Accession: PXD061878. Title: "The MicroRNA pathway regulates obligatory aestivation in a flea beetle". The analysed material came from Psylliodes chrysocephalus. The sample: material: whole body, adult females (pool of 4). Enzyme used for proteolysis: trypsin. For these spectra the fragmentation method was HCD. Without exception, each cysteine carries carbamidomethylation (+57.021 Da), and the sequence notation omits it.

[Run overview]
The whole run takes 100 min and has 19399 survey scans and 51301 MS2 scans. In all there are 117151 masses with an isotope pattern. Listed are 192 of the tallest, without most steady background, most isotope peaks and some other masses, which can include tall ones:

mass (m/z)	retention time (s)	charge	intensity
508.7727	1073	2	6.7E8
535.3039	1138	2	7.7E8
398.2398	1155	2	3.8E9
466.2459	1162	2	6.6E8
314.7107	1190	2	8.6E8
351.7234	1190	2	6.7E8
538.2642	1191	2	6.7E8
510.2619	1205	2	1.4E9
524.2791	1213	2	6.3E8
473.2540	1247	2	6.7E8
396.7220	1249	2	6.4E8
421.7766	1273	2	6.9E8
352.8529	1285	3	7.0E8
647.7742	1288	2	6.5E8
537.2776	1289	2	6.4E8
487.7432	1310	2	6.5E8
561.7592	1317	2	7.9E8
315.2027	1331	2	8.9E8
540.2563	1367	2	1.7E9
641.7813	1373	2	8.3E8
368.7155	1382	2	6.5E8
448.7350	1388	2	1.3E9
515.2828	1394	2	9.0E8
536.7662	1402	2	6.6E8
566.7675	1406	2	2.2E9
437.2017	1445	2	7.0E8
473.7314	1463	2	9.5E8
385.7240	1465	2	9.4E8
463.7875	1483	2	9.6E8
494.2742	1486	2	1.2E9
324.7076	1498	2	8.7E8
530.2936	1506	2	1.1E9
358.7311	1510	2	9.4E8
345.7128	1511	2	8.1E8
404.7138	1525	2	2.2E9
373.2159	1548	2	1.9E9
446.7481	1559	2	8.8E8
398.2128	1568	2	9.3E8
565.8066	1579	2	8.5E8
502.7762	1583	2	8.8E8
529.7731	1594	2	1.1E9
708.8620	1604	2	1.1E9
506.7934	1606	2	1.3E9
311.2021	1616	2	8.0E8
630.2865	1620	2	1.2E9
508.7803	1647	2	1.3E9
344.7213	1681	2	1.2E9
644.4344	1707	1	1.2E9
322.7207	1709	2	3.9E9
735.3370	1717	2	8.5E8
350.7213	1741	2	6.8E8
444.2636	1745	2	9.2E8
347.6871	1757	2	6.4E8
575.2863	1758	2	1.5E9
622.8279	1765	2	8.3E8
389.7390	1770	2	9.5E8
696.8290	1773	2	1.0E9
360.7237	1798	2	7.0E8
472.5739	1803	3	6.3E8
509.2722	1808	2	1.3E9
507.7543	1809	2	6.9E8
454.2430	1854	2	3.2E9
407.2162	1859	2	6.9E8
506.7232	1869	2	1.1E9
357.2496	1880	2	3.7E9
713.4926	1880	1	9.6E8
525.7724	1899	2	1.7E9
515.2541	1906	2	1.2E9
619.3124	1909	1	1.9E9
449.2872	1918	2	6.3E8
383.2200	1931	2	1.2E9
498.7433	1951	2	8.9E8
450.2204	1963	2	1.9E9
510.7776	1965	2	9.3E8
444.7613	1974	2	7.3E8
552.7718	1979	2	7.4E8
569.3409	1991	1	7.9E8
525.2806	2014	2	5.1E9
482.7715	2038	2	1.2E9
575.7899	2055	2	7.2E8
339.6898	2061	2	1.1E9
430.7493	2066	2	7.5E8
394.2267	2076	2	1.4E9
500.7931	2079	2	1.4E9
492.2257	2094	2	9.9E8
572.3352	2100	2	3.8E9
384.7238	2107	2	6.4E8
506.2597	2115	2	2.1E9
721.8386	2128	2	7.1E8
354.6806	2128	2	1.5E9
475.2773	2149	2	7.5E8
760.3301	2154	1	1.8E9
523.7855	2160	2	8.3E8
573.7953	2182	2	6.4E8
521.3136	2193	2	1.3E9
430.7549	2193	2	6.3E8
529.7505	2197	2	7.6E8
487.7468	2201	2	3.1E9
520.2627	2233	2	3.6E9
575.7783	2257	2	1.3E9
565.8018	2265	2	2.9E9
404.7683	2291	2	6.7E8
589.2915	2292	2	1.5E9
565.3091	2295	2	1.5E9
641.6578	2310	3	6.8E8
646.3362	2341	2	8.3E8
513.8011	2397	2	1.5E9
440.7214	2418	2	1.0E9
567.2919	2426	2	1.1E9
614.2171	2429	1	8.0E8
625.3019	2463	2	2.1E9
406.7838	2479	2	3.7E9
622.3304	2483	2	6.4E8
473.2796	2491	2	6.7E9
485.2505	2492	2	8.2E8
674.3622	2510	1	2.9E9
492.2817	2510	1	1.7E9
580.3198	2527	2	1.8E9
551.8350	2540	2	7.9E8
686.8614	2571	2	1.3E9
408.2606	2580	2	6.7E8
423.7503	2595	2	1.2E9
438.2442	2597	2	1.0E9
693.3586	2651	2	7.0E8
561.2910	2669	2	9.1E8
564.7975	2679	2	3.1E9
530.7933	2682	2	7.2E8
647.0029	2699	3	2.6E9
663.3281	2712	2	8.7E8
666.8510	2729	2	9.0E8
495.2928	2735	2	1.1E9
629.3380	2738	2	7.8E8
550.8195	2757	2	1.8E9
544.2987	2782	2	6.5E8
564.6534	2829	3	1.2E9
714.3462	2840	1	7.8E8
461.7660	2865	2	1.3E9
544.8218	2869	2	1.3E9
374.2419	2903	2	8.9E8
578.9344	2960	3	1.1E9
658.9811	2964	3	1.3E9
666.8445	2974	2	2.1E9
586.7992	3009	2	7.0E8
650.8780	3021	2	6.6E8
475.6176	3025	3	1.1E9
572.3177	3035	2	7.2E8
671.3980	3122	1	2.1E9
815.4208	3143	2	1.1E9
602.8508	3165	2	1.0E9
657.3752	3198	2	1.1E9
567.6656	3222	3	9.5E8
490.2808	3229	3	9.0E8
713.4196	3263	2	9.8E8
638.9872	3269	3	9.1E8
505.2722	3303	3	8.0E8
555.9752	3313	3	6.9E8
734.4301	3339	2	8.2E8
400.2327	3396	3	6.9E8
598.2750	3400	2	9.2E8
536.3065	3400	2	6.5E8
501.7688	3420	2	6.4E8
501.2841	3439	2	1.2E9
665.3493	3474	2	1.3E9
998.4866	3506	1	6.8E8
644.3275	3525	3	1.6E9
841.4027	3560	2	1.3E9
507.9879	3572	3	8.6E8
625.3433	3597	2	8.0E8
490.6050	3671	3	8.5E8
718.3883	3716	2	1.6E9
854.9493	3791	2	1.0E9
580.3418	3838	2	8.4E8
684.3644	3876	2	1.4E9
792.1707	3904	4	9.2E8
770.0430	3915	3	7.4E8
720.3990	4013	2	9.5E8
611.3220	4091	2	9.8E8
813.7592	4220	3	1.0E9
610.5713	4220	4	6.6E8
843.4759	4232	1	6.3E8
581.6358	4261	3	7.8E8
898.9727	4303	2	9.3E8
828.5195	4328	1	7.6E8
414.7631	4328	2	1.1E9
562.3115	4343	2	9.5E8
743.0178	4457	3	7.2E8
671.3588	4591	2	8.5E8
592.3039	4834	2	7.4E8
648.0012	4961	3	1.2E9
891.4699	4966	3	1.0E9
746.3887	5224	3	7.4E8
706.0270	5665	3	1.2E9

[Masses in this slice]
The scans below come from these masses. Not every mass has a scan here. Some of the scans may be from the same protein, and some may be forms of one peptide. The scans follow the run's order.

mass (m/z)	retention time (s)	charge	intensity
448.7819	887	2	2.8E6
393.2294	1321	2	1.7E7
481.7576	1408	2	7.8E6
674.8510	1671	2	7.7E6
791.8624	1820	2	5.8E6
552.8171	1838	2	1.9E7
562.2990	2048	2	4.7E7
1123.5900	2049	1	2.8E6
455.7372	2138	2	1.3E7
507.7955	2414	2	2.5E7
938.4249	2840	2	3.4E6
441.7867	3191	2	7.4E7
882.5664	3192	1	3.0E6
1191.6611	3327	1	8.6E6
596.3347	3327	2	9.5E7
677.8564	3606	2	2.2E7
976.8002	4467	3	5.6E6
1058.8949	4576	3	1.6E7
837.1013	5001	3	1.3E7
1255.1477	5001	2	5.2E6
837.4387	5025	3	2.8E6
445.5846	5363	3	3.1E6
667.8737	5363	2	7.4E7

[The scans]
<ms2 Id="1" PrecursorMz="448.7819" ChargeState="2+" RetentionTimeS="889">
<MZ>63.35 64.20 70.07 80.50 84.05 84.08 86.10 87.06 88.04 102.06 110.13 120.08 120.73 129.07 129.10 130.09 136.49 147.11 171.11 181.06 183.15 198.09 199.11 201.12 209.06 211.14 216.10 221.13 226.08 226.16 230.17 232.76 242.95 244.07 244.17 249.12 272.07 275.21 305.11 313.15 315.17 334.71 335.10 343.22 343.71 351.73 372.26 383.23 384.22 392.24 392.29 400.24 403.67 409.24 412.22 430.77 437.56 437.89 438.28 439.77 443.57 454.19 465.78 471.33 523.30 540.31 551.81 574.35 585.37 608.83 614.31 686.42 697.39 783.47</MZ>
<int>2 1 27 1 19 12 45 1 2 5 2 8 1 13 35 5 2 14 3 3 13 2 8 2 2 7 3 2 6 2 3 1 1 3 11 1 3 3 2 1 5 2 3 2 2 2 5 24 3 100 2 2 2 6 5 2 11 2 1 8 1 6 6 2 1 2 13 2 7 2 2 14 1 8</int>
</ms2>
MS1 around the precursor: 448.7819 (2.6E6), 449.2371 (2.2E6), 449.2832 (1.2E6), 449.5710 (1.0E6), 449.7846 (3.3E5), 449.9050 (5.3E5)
Peak identities: 147.11 [y1]; 244.17 [y2]; 372.26 [y3]; 471.33 [y4]; 585.37 [y5]; 686.42 [y6]; 343.71 [y6 2+]; 783.47 [y7]; 392.24 [y7 2+]; 211.14 [b2]; 129.10 [y1-H2O]; 130.09 [y1-NH3]; 226.16 [y2-H2O]; 334.71 [y6-H2O 2+]; 383.23 [y7-H2O 2+]; 183.15 [a2]; 439.77 [p-H2O 2+]; 171.11 [PT-CO internal]; 198.09 [TN-H2O internal]; 199.11 [PT internal]; 216.10 [TN internal]; 313.15 [PTN internal]; 315.17 [TNV internal]; 412.22 [PTNV internal]; 540.31 [PTNVK internal]; 70.07 [immonium P]; 84.08 [immonium K-NH3]; 86.10 [immonium L/I]; 87.06 [immonium N]
Putative peptide: LPTNVKPK, probability 0.99

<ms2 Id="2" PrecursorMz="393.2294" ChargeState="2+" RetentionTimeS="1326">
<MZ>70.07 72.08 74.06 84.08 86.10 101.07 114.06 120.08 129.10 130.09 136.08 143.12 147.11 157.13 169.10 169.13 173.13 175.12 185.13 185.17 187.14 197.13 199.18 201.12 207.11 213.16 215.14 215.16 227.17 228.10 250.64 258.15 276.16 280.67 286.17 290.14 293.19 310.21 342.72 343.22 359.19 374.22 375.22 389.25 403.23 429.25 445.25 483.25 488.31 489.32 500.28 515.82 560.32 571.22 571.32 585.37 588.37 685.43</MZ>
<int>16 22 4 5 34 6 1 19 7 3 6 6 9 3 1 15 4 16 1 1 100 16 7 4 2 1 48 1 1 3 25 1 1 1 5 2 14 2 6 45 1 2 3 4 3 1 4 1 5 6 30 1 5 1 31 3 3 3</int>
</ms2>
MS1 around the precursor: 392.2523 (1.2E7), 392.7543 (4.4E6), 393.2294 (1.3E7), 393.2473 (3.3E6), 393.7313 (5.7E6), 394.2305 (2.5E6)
Peak identities: 175.12 [y1]; 290.14 [y2]; 403.23 [y3]; 500.28 [y4]; 250.64 [y4 2+]; 571.32 [y5]; 215.14 [b2]; 483.25 [y4-NH3]; 197.13 [b2-H2O]; 74.06 [a1]; 187.14 [a2]; 157.13 [LA-CO internal]; 169.10 [AP internal]; 185.13 [LA internal]; 70.07 [immonium P]; 86.10 [immonium L/I]
Putative peptide: TLAPLDR, probability 0.75 or TIAPLDR, probability 0.20
The I/L forms fit the peaks equally well.

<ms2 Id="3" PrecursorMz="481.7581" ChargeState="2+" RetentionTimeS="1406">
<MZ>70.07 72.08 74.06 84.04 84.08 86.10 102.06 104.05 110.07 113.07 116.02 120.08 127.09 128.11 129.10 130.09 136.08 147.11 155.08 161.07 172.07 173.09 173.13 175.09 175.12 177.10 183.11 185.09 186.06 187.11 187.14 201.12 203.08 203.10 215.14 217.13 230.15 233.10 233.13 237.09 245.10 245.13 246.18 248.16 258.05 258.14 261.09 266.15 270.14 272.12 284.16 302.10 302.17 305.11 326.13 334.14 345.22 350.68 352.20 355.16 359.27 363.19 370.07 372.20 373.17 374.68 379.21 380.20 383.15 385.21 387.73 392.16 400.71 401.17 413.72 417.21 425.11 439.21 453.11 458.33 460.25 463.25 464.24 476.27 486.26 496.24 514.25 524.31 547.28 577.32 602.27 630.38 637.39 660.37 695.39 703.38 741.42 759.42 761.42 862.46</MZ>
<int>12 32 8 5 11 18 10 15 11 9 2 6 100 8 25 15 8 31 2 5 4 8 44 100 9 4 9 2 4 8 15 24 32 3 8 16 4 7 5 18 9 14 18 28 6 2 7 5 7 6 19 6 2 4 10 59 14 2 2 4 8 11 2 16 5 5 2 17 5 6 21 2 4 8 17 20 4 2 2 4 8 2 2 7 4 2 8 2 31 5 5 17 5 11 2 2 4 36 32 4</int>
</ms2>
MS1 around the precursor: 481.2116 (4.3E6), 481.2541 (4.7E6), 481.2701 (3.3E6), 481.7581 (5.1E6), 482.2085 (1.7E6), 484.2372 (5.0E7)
Peak identities: 147.11 [y1]; 246.18 [y2]; 359.27 [y3]; 458.33 [y4]; 630.38 [y6]; 759.42 [y7]; 203.08 [b2]; 129.10 [y1-H2O]; 130.09 [y1-NH3]; 741.42 [y7-H2O]; 175.09 [a2]; 272.12 [GDV internal]; 302.10 [EGD internal]; 385.21 [GDVI internal]; 401.17 [EGDV internal]; 72.08 [immonium V]; 84.04 [immonium E-H2O]; 84.08 [immonium K-NH3]; 86.10 [immonium L/I]; 102.06 [immonium E]; 104.05 [immonium M]
Putative peptide: AMEGDVIVK as its M+1 isotope, probability 0.90

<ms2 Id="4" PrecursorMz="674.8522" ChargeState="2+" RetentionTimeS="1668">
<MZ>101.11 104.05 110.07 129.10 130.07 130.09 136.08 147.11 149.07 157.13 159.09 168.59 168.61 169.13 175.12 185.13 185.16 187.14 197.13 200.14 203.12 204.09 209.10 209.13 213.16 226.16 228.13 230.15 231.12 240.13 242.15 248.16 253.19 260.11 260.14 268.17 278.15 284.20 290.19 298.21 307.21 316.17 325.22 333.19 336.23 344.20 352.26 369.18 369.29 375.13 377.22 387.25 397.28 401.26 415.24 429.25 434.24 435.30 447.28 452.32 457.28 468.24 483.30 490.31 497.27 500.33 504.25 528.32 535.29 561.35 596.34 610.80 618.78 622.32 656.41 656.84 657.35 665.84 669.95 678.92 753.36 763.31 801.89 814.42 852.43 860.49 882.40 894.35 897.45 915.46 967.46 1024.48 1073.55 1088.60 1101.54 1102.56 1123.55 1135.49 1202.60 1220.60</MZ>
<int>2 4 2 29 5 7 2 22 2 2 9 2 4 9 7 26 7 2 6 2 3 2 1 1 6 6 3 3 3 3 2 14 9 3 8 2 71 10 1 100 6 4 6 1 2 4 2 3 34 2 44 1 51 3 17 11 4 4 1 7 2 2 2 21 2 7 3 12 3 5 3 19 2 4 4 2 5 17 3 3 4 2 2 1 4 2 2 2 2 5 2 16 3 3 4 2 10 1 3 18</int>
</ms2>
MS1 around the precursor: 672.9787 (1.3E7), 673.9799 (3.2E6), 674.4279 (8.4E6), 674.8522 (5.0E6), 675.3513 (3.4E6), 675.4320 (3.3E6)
Peak identities: 147.11 [y1]; 248.16 [y2]; 434.24 [y3]; 535.29 [y4]; 622.32 [y5]; 753.36 [y6]; 852.43 [y7]; 967.46 [y8]; 1024.48 [y9]; 1123.55 [y10]; 1220.60 [y11]; 610.80 [y11 2+]; 226.16 [b2]; 325.22 [b3]; 497.27 [b5]; 596.34 [b6]; 814.42 [b8]; 915.46 [b9]; 1101.54 [b10]; 1202.60 [b11]; 129.10 [y1-H2O]; 130.09 [y1-NH3]; 230.15 [y2-H2O]; 209.13 [b2-NH3]; 307.21 [b3-H2O]; 897.45 [b9-H2O]; 101.11 [a1]; 1073.55 [a10]; 665.84 [p-H2O 2+]; 468.24 [PVGDV internal]; 104.05 [immonium M]; 159.09 [immonium W]
Putative peptide: KPVGDVMSTWTK, probability 0.99

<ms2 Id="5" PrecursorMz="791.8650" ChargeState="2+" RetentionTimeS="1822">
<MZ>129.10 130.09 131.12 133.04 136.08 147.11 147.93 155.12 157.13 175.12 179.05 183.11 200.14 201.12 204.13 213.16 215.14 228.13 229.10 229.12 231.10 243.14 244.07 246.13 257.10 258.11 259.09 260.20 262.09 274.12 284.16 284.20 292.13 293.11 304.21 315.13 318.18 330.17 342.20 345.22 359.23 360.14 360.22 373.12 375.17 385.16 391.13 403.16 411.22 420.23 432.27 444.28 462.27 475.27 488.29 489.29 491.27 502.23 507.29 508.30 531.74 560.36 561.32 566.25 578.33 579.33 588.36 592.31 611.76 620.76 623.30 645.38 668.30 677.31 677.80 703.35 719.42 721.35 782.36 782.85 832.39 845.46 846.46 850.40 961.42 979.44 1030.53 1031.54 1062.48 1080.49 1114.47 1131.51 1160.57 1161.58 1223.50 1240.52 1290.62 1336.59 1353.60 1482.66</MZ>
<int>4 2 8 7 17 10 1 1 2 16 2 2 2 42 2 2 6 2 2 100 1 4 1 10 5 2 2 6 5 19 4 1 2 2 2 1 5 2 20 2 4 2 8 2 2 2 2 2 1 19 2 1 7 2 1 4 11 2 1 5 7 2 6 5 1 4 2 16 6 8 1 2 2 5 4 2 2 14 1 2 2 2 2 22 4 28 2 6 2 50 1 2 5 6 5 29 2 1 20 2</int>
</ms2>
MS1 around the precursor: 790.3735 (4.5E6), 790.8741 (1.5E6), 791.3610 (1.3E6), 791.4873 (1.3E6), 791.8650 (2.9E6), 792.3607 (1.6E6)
Peak identities: 147.11 [y1]; 260.20 [y2]; 420.23 [y3]; 491.27 [y4]; 592.31 [y5]; 721.35 [y6]; 850.40 [y7]; 979.44 [y8]; 1080.49 [y9]; 1240.52 [y10]; 620.76 [y10 2+]; 1353.60 [y11]; 677.31 [y11 2+]; 1482.66 [y12]; 229.12 [b2]; 342.20 [b3]; 502.23 [b4]; 129.10 [y1-H2O]; 130.09 [y1-NH3]; 703.35 [y6-H2O]; 832.39 [y7-H2O]; 961.42 [y8-H2O]; 1062.48 [y9-H2O]; 531.74 [y9-H2O 2+]; 1223.50 [y10-NH3]; 611.76 [y10-H2O 2+]; 668.30 [y11-H2O 2+]; 201.12 [a2]; 782.36 [p-H2O 2+]; 782.85 [p-NH3 2+]; 215.14 [EL-CO internal]; 231.10 [TE internal]; 243.14 [EL internal]; 244.07 [CT-H2O internal]; 246.13 [LC-CO internal]; 259.09 [EE internal]; 262.09 [CT internal]; 274.12 [LC internal]; 360.14 [TEE internal]; 373.12 [CTE-H2O internal]; 385.16 [ELC-H2O internal]; 391.13 [CTE internal]; 403.16 [ELC internal]; 133.04 [immonium C(cam)]
Putative peptide: VELCTEEETACIK as its M+1 isotope, probability 0.99

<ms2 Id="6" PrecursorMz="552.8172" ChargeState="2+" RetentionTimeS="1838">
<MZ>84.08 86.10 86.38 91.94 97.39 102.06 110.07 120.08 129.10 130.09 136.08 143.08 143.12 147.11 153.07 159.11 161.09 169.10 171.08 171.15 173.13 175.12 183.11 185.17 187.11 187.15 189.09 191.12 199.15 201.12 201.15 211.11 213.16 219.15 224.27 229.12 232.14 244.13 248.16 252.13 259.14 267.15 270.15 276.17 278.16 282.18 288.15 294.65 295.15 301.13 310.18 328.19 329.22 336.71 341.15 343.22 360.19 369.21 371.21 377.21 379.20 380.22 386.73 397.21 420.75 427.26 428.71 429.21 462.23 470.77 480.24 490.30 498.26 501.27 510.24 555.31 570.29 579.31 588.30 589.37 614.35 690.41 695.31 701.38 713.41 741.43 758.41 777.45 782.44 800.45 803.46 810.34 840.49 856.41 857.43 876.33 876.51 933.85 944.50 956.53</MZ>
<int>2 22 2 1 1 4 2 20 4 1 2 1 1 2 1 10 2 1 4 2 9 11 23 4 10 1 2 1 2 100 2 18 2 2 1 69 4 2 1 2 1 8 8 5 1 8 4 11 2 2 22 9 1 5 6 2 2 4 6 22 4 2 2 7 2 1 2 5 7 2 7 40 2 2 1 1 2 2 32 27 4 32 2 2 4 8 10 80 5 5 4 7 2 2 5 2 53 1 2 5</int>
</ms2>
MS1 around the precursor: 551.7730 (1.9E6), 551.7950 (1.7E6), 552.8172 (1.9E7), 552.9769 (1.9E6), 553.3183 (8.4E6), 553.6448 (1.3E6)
Peak identities: 175.12 [y1]; 276.17 [y2]; 377.21 [y3]; 490.30 [y4]; 690.41 [y6]; 777.45 [y7]; 876.51 [y8]; 229.12 [b2]; 328.19 [b3]; 259.14 [y2-NH3]; 360.19 [y3-NH3]; 336.71 [y6-H2O 2+]; 380.22 [y7-H2O 2+]; 211.11 [b2-H2O]; 310.18 [b3-H2O]; 397.21 [b4-H2O]; 498.26 [b5-H2O]; 102.06 [a1]; 201.12 [a2]; 159.11 [VS-CO internal]; 161.09 [ST-CO internal]; 169.10 [VS-H2O internal]; 171.08 [ST-H2O internal]; 171.15 [VV-CO internal]; 185.17 [VL-CO internal]; 187.11 [VS internal]; 189.09 [ST internal]; 199.15 [VV internal]; 213.16 [VL internal]; 270.15 [VST-H2O internal]; 288.15 [VST internal]; 86.10 [immonium L/I]
Putative peptide: EVVSTVLTTR, probability 0.99

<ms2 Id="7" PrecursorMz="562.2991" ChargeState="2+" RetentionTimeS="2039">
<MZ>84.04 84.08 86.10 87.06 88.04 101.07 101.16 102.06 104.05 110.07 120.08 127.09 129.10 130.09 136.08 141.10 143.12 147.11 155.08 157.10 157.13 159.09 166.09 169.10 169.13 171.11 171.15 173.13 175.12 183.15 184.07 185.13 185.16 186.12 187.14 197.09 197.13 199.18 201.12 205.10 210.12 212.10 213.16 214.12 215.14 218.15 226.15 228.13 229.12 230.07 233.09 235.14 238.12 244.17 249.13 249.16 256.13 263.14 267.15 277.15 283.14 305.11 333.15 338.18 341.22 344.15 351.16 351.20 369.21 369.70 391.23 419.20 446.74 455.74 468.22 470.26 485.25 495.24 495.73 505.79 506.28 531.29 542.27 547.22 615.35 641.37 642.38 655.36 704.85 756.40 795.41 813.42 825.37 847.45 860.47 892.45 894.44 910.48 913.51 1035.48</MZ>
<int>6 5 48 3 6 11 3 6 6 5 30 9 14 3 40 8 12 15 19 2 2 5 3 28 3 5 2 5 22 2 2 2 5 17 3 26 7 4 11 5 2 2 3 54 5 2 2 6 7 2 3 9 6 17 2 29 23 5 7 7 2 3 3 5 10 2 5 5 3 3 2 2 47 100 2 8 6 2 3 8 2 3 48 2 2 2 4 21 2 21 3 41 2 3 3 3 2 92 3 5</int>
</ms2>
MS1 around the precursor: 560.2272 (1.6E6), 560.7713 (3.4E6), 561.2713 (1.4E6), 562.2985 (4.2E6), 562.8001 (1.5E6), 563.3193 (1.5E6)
Peak identities: 175.12 [y1]; 338.18 [y2]; 485.25 [y3]; 542.27 [y4]; 655.36 [y5]; 756.40 [y6]; 813.42 [y7]; 910.48 [y8]; 455.74 [y8 2+]; 214.12 [b2]; 468.22 [y3-NH3]; 369.70 [y6-H2O 2+]; 795.41 [y7-H2O]; 446.74 [y8-H2O 2+]; 197.09 [b2-NH3]; 351.16 [b4-NH3]; 186.12 [a2]; 127.09 [PG-CO internal]; 143.12 [IG-CO internal]; 155.08 [PG internal]; 171.11 [IG internal]; 187.14 [TI-CO internal]; 197.13 [TI-H2O internal]; 212.10 [NP internal]; 215.14 [TI internal]; 238.12 [PGT-H2O internal]; 256.13 [PGT internal]; 369.21 [PGTI internal]; 86.10 [immonium L/I]; 87.06 [immonium N]; 120.08 [immonium F]; 136.08 [immonium Y]
Putative peptide: VNPGTIGFYR, probability 0.99

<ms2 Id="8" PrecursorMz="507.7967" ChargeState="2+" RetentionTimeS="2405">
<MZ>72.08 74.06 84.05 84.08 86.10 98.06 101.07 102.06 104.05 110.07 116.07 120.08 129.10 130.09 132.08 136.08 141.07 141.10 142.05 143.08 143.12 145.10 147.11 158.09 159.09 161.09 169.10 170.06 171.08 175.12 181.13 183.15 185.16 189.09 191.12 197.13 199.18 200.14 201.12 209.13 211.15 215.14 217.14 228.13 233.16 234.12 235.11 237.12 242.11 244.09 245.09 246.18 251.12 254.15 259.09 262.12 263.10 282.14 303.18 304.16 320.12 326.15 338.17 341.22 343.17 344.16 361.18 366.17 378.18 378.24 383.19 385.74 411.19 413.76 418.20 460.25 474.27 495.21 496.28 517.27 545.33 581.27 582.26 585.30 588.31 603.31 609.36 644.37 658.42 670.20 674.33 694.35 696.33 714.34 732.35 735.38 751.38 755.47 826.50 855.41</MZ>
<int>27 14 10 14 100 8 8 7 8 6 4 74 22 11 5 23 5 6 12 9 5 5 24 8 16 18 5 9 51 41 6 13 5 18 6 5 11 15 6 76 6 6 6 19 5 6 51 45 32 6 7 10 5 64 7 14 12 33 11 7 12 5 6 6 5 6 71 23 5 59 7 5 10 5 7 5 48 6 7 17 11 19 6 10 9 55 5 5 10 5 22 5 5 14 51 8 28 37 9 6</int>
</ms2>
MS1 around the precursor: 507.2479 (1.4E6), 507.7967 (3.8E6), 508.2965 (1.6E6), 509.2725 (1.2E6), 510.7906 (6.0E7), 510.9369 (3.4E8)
Peak identities: 147.11 [y1]; 545.33 [y5]; 658.42 [y6]; 755.47 [y7]; 378.24 [y7 2+]; 826.50 [y8]; 413.76 [y8 2+]; 189.09 [b2]; 129.10 [y1-H2O]; 130.09 [y1-NH3]; 171.08 [b2-H2O]; 242.11 [b3-H2O]; 74.06 [a1]; 161.09 [a2]; 383.19 [PLGD internal]; 496.28 [PLGDL internal]; 609.36 [PLGDLI internal]; 84.08 [immonium K-NH3]; 86.10 [immonium L/I]
Putative peptide: TSAPLGDLIK, probability 0.99

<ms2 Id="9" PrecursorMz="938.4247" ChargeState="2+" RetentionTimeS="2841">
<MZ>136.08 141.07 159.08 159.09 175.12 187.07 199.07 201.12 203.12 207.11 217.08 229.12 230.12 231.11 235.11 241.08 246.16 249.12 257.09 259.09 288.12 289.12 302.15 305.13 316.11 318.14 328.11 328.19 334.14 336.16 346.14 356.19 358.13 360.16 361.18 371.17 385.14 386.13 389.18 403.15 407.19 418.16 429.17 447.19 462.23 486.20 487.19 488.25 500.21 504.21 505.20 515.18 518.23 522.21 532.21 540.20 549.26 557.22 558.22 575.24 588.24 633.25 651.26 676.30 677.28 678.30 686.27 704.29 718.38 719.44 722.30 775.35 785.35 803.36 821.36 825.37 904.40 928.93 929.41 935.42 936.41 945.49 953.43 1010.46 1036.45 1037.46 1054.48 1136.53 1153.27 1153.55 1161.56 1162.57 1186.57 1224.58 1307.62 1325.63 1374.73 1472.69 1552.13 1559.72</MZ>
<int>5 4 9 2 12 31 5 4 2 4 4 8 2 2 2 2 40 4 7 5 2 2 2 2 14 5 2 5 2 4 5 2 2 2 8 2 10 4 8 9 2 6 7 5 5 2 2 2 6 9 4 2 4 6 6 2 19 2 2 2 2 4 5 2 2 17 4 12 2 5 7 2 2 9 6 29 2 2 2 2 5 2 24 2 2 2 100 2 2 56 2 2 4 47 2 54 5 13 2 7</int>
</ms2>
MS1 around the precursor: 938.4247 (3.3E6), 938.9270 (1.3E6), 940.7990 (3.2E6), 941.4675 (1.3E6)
Peak identities: 175.12 [y1]; 246.16 [y2]; 361.18 [y3]; 462.23 [y4]; 549.26 [y5]; 678.30 [y6]; 825.37 [y7]; 953.43 [y8]; 1054.48 [y9]; 1153.55 [y10]; 1224.58 [y11]; 1325.63 [y12]; 1472.69 [y13]; 1559.72 [y14]; 187.07 [b2]; 316.11 [b3]; 403.15 [b4]; 651.26 [b6]; 722.30 [b7]; 821.36 [b8]; 935.42 [y8-H2O]; 936.41 [y8-NH3]; 1136.53 [y10-NH3]; 1307.62 [y12-H2O]; 385.14 [b4-H2O]; 532.21 [b5-H2O]; 633.25 [b6-H2O]; 704.29 [b7-H2O]; 803.36 [b8-H2O]; 904.40 [b9-H2O]; 159.08 [a2]; 288.12 [a3]; 928.93 [p-H2O 2+]; 929.41 [p-NH3 2+]; 199.07 [ES-H2O internal]; 201.12 [VT internal]; 207.11 [SF-CO internal]; 217.08 [ES internal]; 230.12 [TQ internal]; 231.11 [FT-H2O internal]; 235.11 [SF internal]; 241.08 [EE-H2O internal]; 249.12 [FT internal]; 259.09 [EE internal]; 318.14 [SFT-H2O internal]; 336.16 [SFT internal]; 407.19 [SFTA internal]
Putative peptide: GEESFTAVTQFESTDAR as its M+1 isotope, probability 0.99

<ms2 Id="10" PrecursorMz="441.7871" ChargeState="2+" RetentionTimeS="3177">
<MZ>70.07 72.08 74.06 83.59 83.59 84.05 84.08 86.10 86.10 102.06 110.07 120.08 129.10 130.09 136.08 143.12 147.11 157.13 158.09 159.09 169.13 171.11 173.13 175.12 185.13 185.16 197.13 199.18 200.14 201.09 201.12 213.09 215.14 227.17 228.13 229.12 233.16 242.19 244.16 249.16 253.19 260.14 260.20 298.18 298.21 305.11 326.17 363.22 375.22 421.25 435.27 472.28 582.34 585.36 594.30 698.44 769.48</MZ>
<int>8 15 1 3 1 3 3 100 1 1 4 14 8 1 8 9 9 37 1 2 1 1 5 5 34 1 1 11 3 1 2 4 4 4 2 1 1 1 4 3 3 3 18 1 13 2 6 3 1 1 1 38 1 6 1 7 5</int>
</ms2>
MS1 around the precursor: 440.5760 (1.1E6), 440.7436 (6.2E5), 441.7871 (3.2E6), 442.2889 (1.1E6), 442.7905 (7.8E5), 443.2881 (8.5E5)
Peak identities: 147.11 [y1]; 260.20 [y2]; 375.22 [y3]; 472.28 [y4]; 585.36 [y5]; 698.44 [y6]; 769.48 [y7]; 185.13 [b2]; 298.21 [b3]; 129.10 [y1-H2O]; 130.09 [y1-NH3]; 242.19 [y2-H2O]; 157.13 [a2]; 199.18 [LI-CO internal]; 201.12 [DL-CO internal]; 213.09 [PD internal]; 227.17 [LI internal]; 229.12 [DL internal]; 326.17 [IPD internal]; 70.07 [immonium P]; 84.08 [immonium K-NH3]; 86.10 [immonium L/I]
Putative peptide: LALIPDLK, probability 0.99

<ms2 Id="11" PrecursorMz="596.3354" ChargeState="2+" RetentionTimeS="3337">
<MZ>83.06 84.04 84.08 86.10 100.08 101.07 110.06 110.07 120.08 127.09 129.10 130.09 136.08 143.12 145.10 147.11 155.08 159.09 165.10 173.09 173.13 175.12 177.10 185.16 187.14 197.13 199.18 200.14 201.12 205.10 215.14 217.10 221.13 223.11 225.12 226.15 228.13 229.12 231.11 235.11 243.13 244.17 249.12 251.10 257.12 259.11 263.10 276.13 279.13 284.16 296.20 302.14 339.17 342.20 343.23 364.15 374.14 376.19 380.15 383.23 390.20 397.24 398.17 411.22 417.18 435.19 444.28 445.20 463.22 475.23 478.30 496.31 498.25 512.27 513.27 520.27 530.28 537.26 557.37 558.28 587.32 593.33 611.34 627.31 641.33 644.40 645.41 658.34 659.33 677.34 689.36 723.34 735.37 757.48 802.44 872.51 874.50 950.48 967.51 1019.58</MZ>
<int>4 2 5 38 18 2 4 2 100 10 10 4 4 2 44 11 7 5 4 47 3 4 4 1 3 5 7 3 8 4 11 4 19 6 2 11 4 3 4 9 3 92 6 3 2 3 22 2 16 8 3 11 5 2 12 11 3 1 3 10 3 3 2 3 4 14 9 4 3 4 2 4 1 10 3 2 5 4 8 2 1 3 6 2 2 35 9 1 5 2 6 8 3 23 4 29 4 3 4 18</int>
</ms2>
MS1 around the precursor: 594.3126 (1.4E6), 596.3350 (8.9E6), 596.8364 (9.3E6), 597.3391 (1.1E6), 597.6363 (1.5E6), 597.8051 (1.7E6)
Peak identities: 147.11 [y1]; 244.17 [y2]; 343.23 [y3]; 444.28 [y4]; 557.37 [y5]; 644.40 [y6]; 757.48 [y7]; 872.51 [y8]; 1019.58 [y9]; 173.09 [b2]; 435.19 [b4]; 129.10 [y1-H2O]; 130.09 [y1-NH3]; 226.15 [y2-H2O]; 155.08 [b2-H2O]; 417.18 [b4-H2O]; 145.10 [a2]; 587.32 [p-H2O 2+]; 173.13 [IS-CO internal]; 187.14 [LT-CO internal]; 197.13 [VP internal]; 201.12 [IS internal]; 215.14 [LT internal]; 221.13 [TF-CO internal]; 229.12 [DI internal]; 231.11 [TF-H2O internal]; 235.11 [FD-CO internal]; 249.12 [TF internal]; 263.10 [FD internal]; 364.15 [TFD internal]; 376.19 [FDI internal]; 463.22 [FDIS internal]; 84.08 [immonium K-NH3]; 86.10 [immonium L/I]; 120.08 [immonium F]
Putative peptide: ATFDISLTVPK, probability 0.99

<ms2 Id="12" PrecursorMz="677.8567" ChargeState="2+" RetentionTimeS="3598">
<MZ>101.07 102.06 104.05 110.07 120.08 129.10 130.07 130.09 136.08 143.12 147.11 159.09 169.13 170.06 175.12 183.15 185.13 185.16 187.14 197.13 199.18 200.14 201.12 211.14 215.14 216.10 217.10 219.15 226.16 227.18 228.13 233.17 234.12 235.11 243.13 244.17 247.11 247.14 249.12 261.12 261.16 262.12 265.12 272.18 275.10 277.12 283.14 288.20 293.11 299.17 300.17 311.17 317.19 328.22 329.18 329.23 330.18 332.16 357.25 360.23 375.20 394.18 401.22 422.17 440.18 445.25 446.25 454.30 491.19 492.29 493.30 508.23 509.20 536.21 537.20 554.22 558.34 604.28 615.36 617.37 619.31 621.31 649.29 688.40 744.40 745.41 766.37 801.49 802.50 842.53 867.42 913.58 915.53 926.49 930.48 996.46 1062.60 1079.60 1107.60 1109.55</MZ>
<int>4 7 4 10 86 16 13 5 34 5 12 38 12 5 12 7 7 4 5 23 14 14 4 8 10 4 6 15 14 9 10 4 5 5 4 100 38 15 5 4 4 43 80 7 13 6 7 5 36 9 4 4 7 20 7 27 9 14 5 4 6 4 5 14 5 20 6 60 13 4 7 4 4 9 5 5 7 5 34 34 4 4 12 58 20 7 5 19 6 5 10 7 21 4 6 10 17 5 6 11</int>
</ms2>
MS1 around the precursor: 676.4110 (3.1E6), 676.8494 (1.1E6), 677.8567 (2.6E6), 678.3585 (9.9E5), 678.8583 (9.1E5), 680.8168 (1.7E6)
Peak identities: 147.11 [y1]; 244.17 [y2]; 357.25 [y3]; 454.30 [y4]; 617.37 [y5]; 688.40 [y6]; 801.49 [y7]; 915.53 [y8]; 1062.60 [y9]; 293.11 [b2]; 440.18 [b3]; 554.22 [b4]; 129.10 [y1-H2O]; 130.09 [y1-NH3]; 226.16 [y2-H2O]; 275.10 [b2-H2O]; 422.17 [b3-H2O]; 536.21 [b4-H2O]; 537.20 [b4-NH3]; 649.29 [b5-H2O]; 102.06 [a1]; 265.12 [a2]; 183.15 [PL-CO internal]; 185.13 [IA internal]; 200.14 [NI-CO internal]; 211.14 [PL internal]; 228.13 [NI internal]; 234.12 [FN-CO internal]; 235.11 [AY internal]; 261.12 [YP internal]; 262.12 [FN internal]; 299.17 [NIA internal]; 332.16 [AYP internal]; 375.20 [FNI internal]; 120.08 [immonium F]; 136.08 [immonium Y]
Putative peptide: EYFNIAYPLPK, probability 0.99

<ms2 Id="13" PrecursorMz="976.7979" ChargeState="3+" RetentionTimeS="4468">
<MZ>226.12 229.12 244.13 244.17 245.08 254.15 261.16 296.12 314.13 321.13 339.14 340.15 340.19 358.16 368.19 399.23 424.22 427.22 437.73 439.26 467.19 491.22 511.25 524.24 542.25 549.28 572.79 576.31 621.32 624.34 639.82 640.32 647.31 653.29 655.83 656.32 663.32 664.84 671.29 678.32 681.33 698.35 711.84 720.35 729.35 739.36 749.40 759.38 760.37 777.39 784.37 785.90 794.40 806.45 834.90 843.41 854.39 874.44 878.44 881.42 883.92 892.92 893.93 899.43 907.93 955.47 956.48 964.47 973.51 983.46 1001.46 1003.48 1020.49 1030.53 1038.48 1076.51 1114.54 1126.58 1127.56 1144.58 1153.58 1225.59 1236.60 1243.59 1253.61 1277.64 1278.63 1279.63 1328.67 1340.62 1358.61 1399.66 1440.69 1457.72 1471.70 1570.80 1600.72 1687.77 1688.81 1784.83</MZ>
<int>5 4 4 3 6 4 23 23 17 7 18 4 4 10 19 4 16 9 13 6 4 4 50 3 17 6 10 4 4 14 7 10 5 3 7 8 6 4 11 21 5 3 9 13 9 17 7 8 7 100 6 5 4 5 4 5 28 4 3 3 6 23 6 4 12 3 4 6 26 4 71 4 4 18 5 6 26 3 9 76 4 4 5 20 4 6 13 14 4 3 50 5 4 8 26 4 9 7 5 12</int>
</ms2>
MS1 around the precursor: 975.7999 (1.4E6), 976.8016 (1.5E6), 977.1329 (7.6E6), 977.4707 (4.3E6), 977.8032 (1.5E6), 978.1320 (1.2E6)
Peak identities: 261.16 [y2]; 424.22 [y3]; 511.25 [y4]; 624.34 [y5]; 739.36 [y6]; 854.39 [y7]; 1001.46 [y8]; 1114.54 [y9]; 1243.59 [y10]; 1358.61 [y11]; 1471.70 [y12]; 1687.77 [y14]; 1784.83 [y15]; 892.92 [y15 2+]; 1076.51 [y19 2+]; 339.14 [b3]; 549.28 [b5]; 678.32 [b6]; 777.39 [b7]; 874.44 [b8]; 437.73 [b8 2+]; 973.51 [b9]; 1030.53 [b10]; 1144.58 [b11]; 572.79 [b11 2+]; 621.32 [b12 2+]; 1328.67 [b13]; 664.84 [b13 2+]; 729.35 [b14 2+]; 1570.80 [b15]; 785.90 [b15 2+]; 843.41 [b16 2+]; 907.93 [b17 2+]; 964.47 [b18 2+]; 244.13 [y2-NH3]; 1225.59 [y10-H2O]; 883.92 [y15-H2O 2+]; 321.13 [b3-H2O]; 759.38 [b7-H2O]; 760.37 [b7-NH3]; 956.48 [b9-NH3]; 1127.56 [b11-NH3]; 655.83 [b13-H2O 2+]; 656.32 [b13-NH3 2+]; 720.35 [b14-H2O 2+]; 834.90 [b16-NH3 2+]; 955.47 [b18-H2O 2+]; 749.40 [a7]; 229.12 [EV internal]; 245.08 [DE internal]; 254.15 [PVG internal]; 296.12 [PSE-H2O internal]; 314.13 [PSE internal]; 340.15 [EID-H2O internal]; 358.16 [EID internal]; 368.19 [PVGN internal]; 427.22 [PSEI internal]; 439.26 [PIEV internal]; 491.22 [IFDD internal]; 542.25 [PSEID internal]; 671.29 [PSEIDE internal]
Putative peptide: NSHPIEVPVGNPSEIDEIFDDISYNK, probability 0.99

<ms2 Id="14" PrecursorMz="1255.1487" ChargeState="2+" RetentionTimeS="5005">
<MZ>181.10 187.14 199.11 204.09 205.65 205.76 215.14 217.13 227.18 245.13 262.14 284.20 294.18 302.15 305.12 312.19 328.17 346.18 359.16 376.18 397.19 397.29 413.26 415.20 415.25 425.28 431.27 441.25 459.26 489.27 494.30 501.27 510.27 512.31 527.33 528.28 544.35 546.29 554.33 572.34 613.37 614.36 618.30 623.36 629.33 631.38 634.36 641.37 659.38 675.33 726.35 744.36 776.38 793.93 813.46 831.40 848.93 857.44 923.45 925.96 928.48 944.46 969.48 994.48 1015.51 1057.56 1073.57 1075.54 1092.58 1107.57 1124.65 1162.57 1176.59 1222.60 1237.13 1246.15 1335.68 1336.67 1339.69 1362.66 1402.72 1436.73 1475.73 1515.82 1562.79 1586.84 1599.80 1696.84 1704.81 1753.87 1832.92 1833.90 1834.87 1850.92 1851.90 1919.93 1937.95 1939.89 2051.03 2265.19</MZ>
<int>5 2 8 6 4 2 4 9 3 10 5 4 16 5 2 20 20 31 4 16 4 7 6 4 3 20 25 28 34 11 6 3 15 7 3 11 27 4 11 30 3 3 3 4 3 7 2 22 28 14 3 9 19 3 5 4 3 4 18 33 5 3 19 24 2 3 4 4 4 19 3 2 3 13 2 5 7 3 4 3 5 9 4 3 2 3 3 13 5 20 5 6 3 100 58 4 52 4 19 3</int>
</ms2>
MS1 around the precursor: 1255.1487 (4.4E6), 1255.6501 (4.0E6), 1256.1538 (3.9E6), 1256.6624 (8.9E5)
Peak identities: 262.14 [y2]; 376.18 [y3]; 489.27 [y4]; 618.30 [y5]; 675.33 [y6]; 776.38 [y7]; 923.45 [y8]; 994.48 [y9]; 1107.57 [y10]; 1222.60 [y11]; 1335.68 [y12]; 1436.73 [y13]; 1599.80 [y14]; 1696.84 [y15]; 848.93 [y15 2+]; 1753.87 [y16]; 1850.92 [y17]; 925.96 [y17 2+]; 1937.95 [y18]; 969.48 [y18 2+]; 2051.03 [y19]; 2265.19 [y21]; 245.13 [b2]; 346.18 [b3]; 459.26 [b4]; 572.34 [b5]; 659.38 [b6]; 813.46 [b8]; 1073.57 [b10]; 1402.72 [b13]; 1515.82 [b14]; 1586.84 [b15]; 359.16 [y3-NH3]; 1832.92 [y17-H2O]; 1833.90 [y17-NH3]; 1919.93 [y18-H2O]; 328.17 [b3-H2O]; 441.25 [b4-H2O]; 554.33 [b5-H2O]; 641.37 [b6-H2O]; 217.13 [a2]; 431.27 [a4]; 544.35 [a5]; 631.38 [a6]; 1246.15 [p-H2O 2+]; 181.10 [PT-H2O internal]; 187.14 [TI-CO internal]; 199.11 [PT internal]; 215.14 [TI internal]; 227.18 [II internal]; 294.18 [PTI-H2O internal]; 312.19 [PTI internal]; 415.20 [PGPY internal]; 415.25 [TIIS internal]; 425.28 [PTII internal]; 512.31 [PTIIS internal]; 629.33 [PGPYTL internal]
Putative peptide: FPTIISPGPYTLDIAFTGEINDK, probability 0.99

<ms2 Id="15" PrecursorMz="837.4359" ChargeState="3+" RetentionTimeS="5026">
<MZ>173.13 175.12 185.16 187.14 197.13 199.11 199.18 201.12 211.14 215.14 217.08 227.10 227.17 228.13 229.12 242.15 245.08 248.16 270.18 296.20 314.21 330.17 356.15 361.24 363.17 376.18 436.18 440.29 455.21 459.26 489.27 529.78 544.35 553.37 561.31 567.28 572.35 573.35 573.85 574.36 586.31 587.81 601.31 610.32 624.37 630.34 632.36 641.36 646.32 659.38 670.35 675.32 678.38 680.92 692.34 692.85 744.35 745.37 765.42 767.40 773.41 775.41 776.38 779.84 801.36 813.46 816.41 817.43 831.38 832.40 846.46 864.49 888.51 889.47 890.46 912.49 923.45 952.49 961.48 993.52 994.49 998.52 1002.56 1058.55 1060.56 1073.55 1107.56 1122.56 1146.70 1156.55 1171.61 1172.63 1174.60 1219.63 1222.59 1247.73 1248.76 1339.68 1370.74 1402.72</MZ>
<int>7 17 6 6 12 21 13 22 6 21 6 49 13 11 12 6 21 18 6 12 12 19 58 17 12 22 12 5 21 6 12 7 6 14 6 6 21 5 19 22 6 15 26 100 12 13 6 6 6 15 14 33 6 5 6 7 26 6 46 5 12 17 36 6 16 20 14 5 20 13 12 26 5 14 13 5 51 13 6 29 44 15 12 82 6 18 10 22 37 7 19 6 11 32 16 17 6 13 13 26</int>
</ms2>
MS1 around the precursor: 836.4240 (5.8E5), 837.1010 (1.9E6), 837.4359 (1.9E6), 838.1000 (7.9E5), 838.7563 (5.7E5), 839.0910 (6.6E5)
Peak identities: 376.18 [y3]; 489.27 [y4]; 675.32 [y6]; 776.38 [y7]; 923.45 [y8]; 994.49 [y9]; 1107.56 [y10]; 1222.59 [y11]; 459.26 [b4]; 572.35 [b5]; 659.38 [b6]; 813.46 [b8]; 1073.55 [b10]; 1174.60 [b11]; 1402.72 [b13]; 641.36 [b6-H2O]; 544.35 [a5]; 296.20 [IIS-H2O internal]; 314.21 [IIS internal]; 330.17 [TLD internal]
Putative peptide: FPTIISPGPYTLDIAFTGEINDK as its M+1 isotope, probability 0.99

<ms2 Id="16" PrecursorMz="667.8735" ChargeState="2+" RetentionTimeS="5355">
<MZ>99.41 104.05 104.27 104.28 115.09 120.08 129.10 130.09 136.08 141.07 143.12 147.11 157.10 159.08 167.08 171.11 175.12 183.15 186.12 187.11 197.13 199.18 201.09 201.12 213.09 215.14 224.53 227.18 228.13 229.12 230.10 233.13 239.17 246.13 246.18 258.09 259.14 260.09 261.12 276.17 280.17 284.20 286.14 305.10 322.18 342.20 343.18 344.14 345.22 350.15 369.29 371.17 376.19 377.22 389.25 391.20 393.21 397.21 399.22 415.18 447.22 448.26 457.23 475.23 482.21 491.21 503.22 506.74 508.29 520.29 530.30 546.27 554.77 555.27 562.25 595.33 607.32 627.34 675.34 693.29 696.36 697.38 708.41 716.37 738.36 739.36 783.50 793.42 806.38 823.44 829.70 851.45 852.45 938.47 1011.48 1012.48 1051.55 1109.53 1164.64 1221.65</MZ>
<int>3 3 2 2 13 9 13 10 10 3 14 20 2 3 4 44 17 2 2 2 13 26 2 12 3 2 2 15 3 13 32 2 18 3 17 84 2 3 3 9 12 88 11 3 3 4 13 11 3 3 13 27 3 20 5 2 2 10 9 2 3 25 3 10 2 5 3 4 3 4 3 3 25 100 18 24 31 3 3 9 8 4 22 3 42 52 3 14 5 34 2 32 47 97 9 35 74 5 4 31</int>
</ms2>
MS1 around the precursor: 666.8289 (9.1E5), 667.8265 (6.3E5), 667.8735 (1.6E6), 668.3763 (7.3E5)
Peak identities: 147.11 [y1]; 246.18 [y2]; 377.22 [y3]; 448.26 [y4]; 595.33 [y5]; 708.41 [y6]; 823.44 [y7]; 938.47 [y8]; 1051.55 [y9]; 1164.64 [y10]; 1221.65 [y11]; 171.11 [b2]; 284.20 [b3]; 627.34 [b6]; 129.10 [y1-H2O]; 130.09 [y1-NH3]; 143.12 [a2]; 342.20 [LLD internal]; 344.14 [LDD internal]; 350.15 [FAM internal]; 376.19 [DLF internal]; 399.22 [GLLD internal]; 447.22 [DLFA internal]; 457.23 [LLDD internal]; 491.21 [DDLF internal]; 104.05 [immonium M]; 120.08 [immonium F]
Putative peptide: LGLLDDLFAMVK, probability 0.99

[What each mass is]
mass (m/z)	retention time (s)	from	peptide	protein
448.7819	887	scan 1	LPTNVKPK	Aminopeptidase (A0A9P0CUU5)
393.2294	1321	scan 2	TLAPLDR (I or L uncertain)	Aminopeptidase (A0A9P0CUU5)
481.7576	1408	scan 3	AMEGDVIVK as its M+1 isotope	Coronin (A0A9P0CIT1)
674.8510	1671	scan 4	KPVGDVMSTWTK	Aminopeptidase (A0A9P0CUU5)
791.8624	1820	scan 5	VELCTEEETACIK as its M+1 isotope	Aminopeptidase (A0A9P0CUU5)
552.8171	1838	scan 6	EVVSTVLTTR	Aminopeptidase (A0A9P0CUU5)
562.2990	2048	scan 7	VNPGTIGFYR	Aminopeptidase (A0A9P0CUU5)
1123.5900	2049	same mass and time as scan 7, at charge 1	VNPGTIGFYR	Aminopeptidase (A0A9P0CUU5)
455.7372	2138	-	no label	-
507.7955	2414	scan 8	TSAPLGDLIK	Aminopeptidase (A0A9P0CUU5)
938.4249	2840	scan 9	GEESFTAVTQFESTDAR as its M+1 isotope	Aminopeptidase (A0A9P0CUU5)
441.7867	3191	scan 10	LALIPDLK	Aminopeptidase (A0A9P0CUU5)
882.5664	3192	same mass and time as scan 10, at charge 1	LALIPDLK	Aminopeptidase (A0A9P0CUU5)
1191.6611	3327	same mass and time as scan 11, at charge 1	ATFDISLTVPK	Aminopeptidase (A0A9P0CUU5)
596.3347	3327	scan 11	ATFDISLTVPK	Aminopeptidase (A0A9P0CUU5)
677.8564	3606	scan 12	EYFNIAYPLPK	Aminopeptidase (A0A9P0CUU5)
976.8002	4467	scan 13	NSHPIEVPVGNPSEIDEIFDDISYNK	Aminopeptidase (A0A9P0CUU5)
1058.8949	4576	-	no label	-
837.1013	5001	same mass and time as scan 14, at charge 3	FPTIISPGPYTLDIAFTGEINDK	Aminopeptidase (A0A9P0CUU5)
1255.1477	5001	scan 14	FPTIISPGPYTLDIAFTGEINDK	Aminopeptidase (A0A9P0CUU5)
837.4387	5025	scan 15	FPTIISPGPYTLDIAFTGEINDK as its M+1 isotope	Aminopeptidase (A0A9P0CUU5)
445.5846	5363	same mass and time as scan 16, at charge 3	LGLLDDLFAMVK	Aminopeptidase (A0A9P0CUU5)
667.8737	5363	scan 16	LGLLDDLFAMVK	Aminopeptidase (A0A9P0CUU5)

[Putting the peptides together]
- Scans 1, 2, 4, 5, 6, 7, 8, 9, 10, 11, 12, 13, 14, 15 and 16: 14 peptides of Aminopeptidase (PSYICH_LOCUS6241, A0A9P0CUU5). These scans cover residues 112-119, 123-130, 176-211, 225-241, 254-264, 276-285, 347-357, 468-493, 541-552, 608-617, 634-643 and 662-680 of its 963 residues.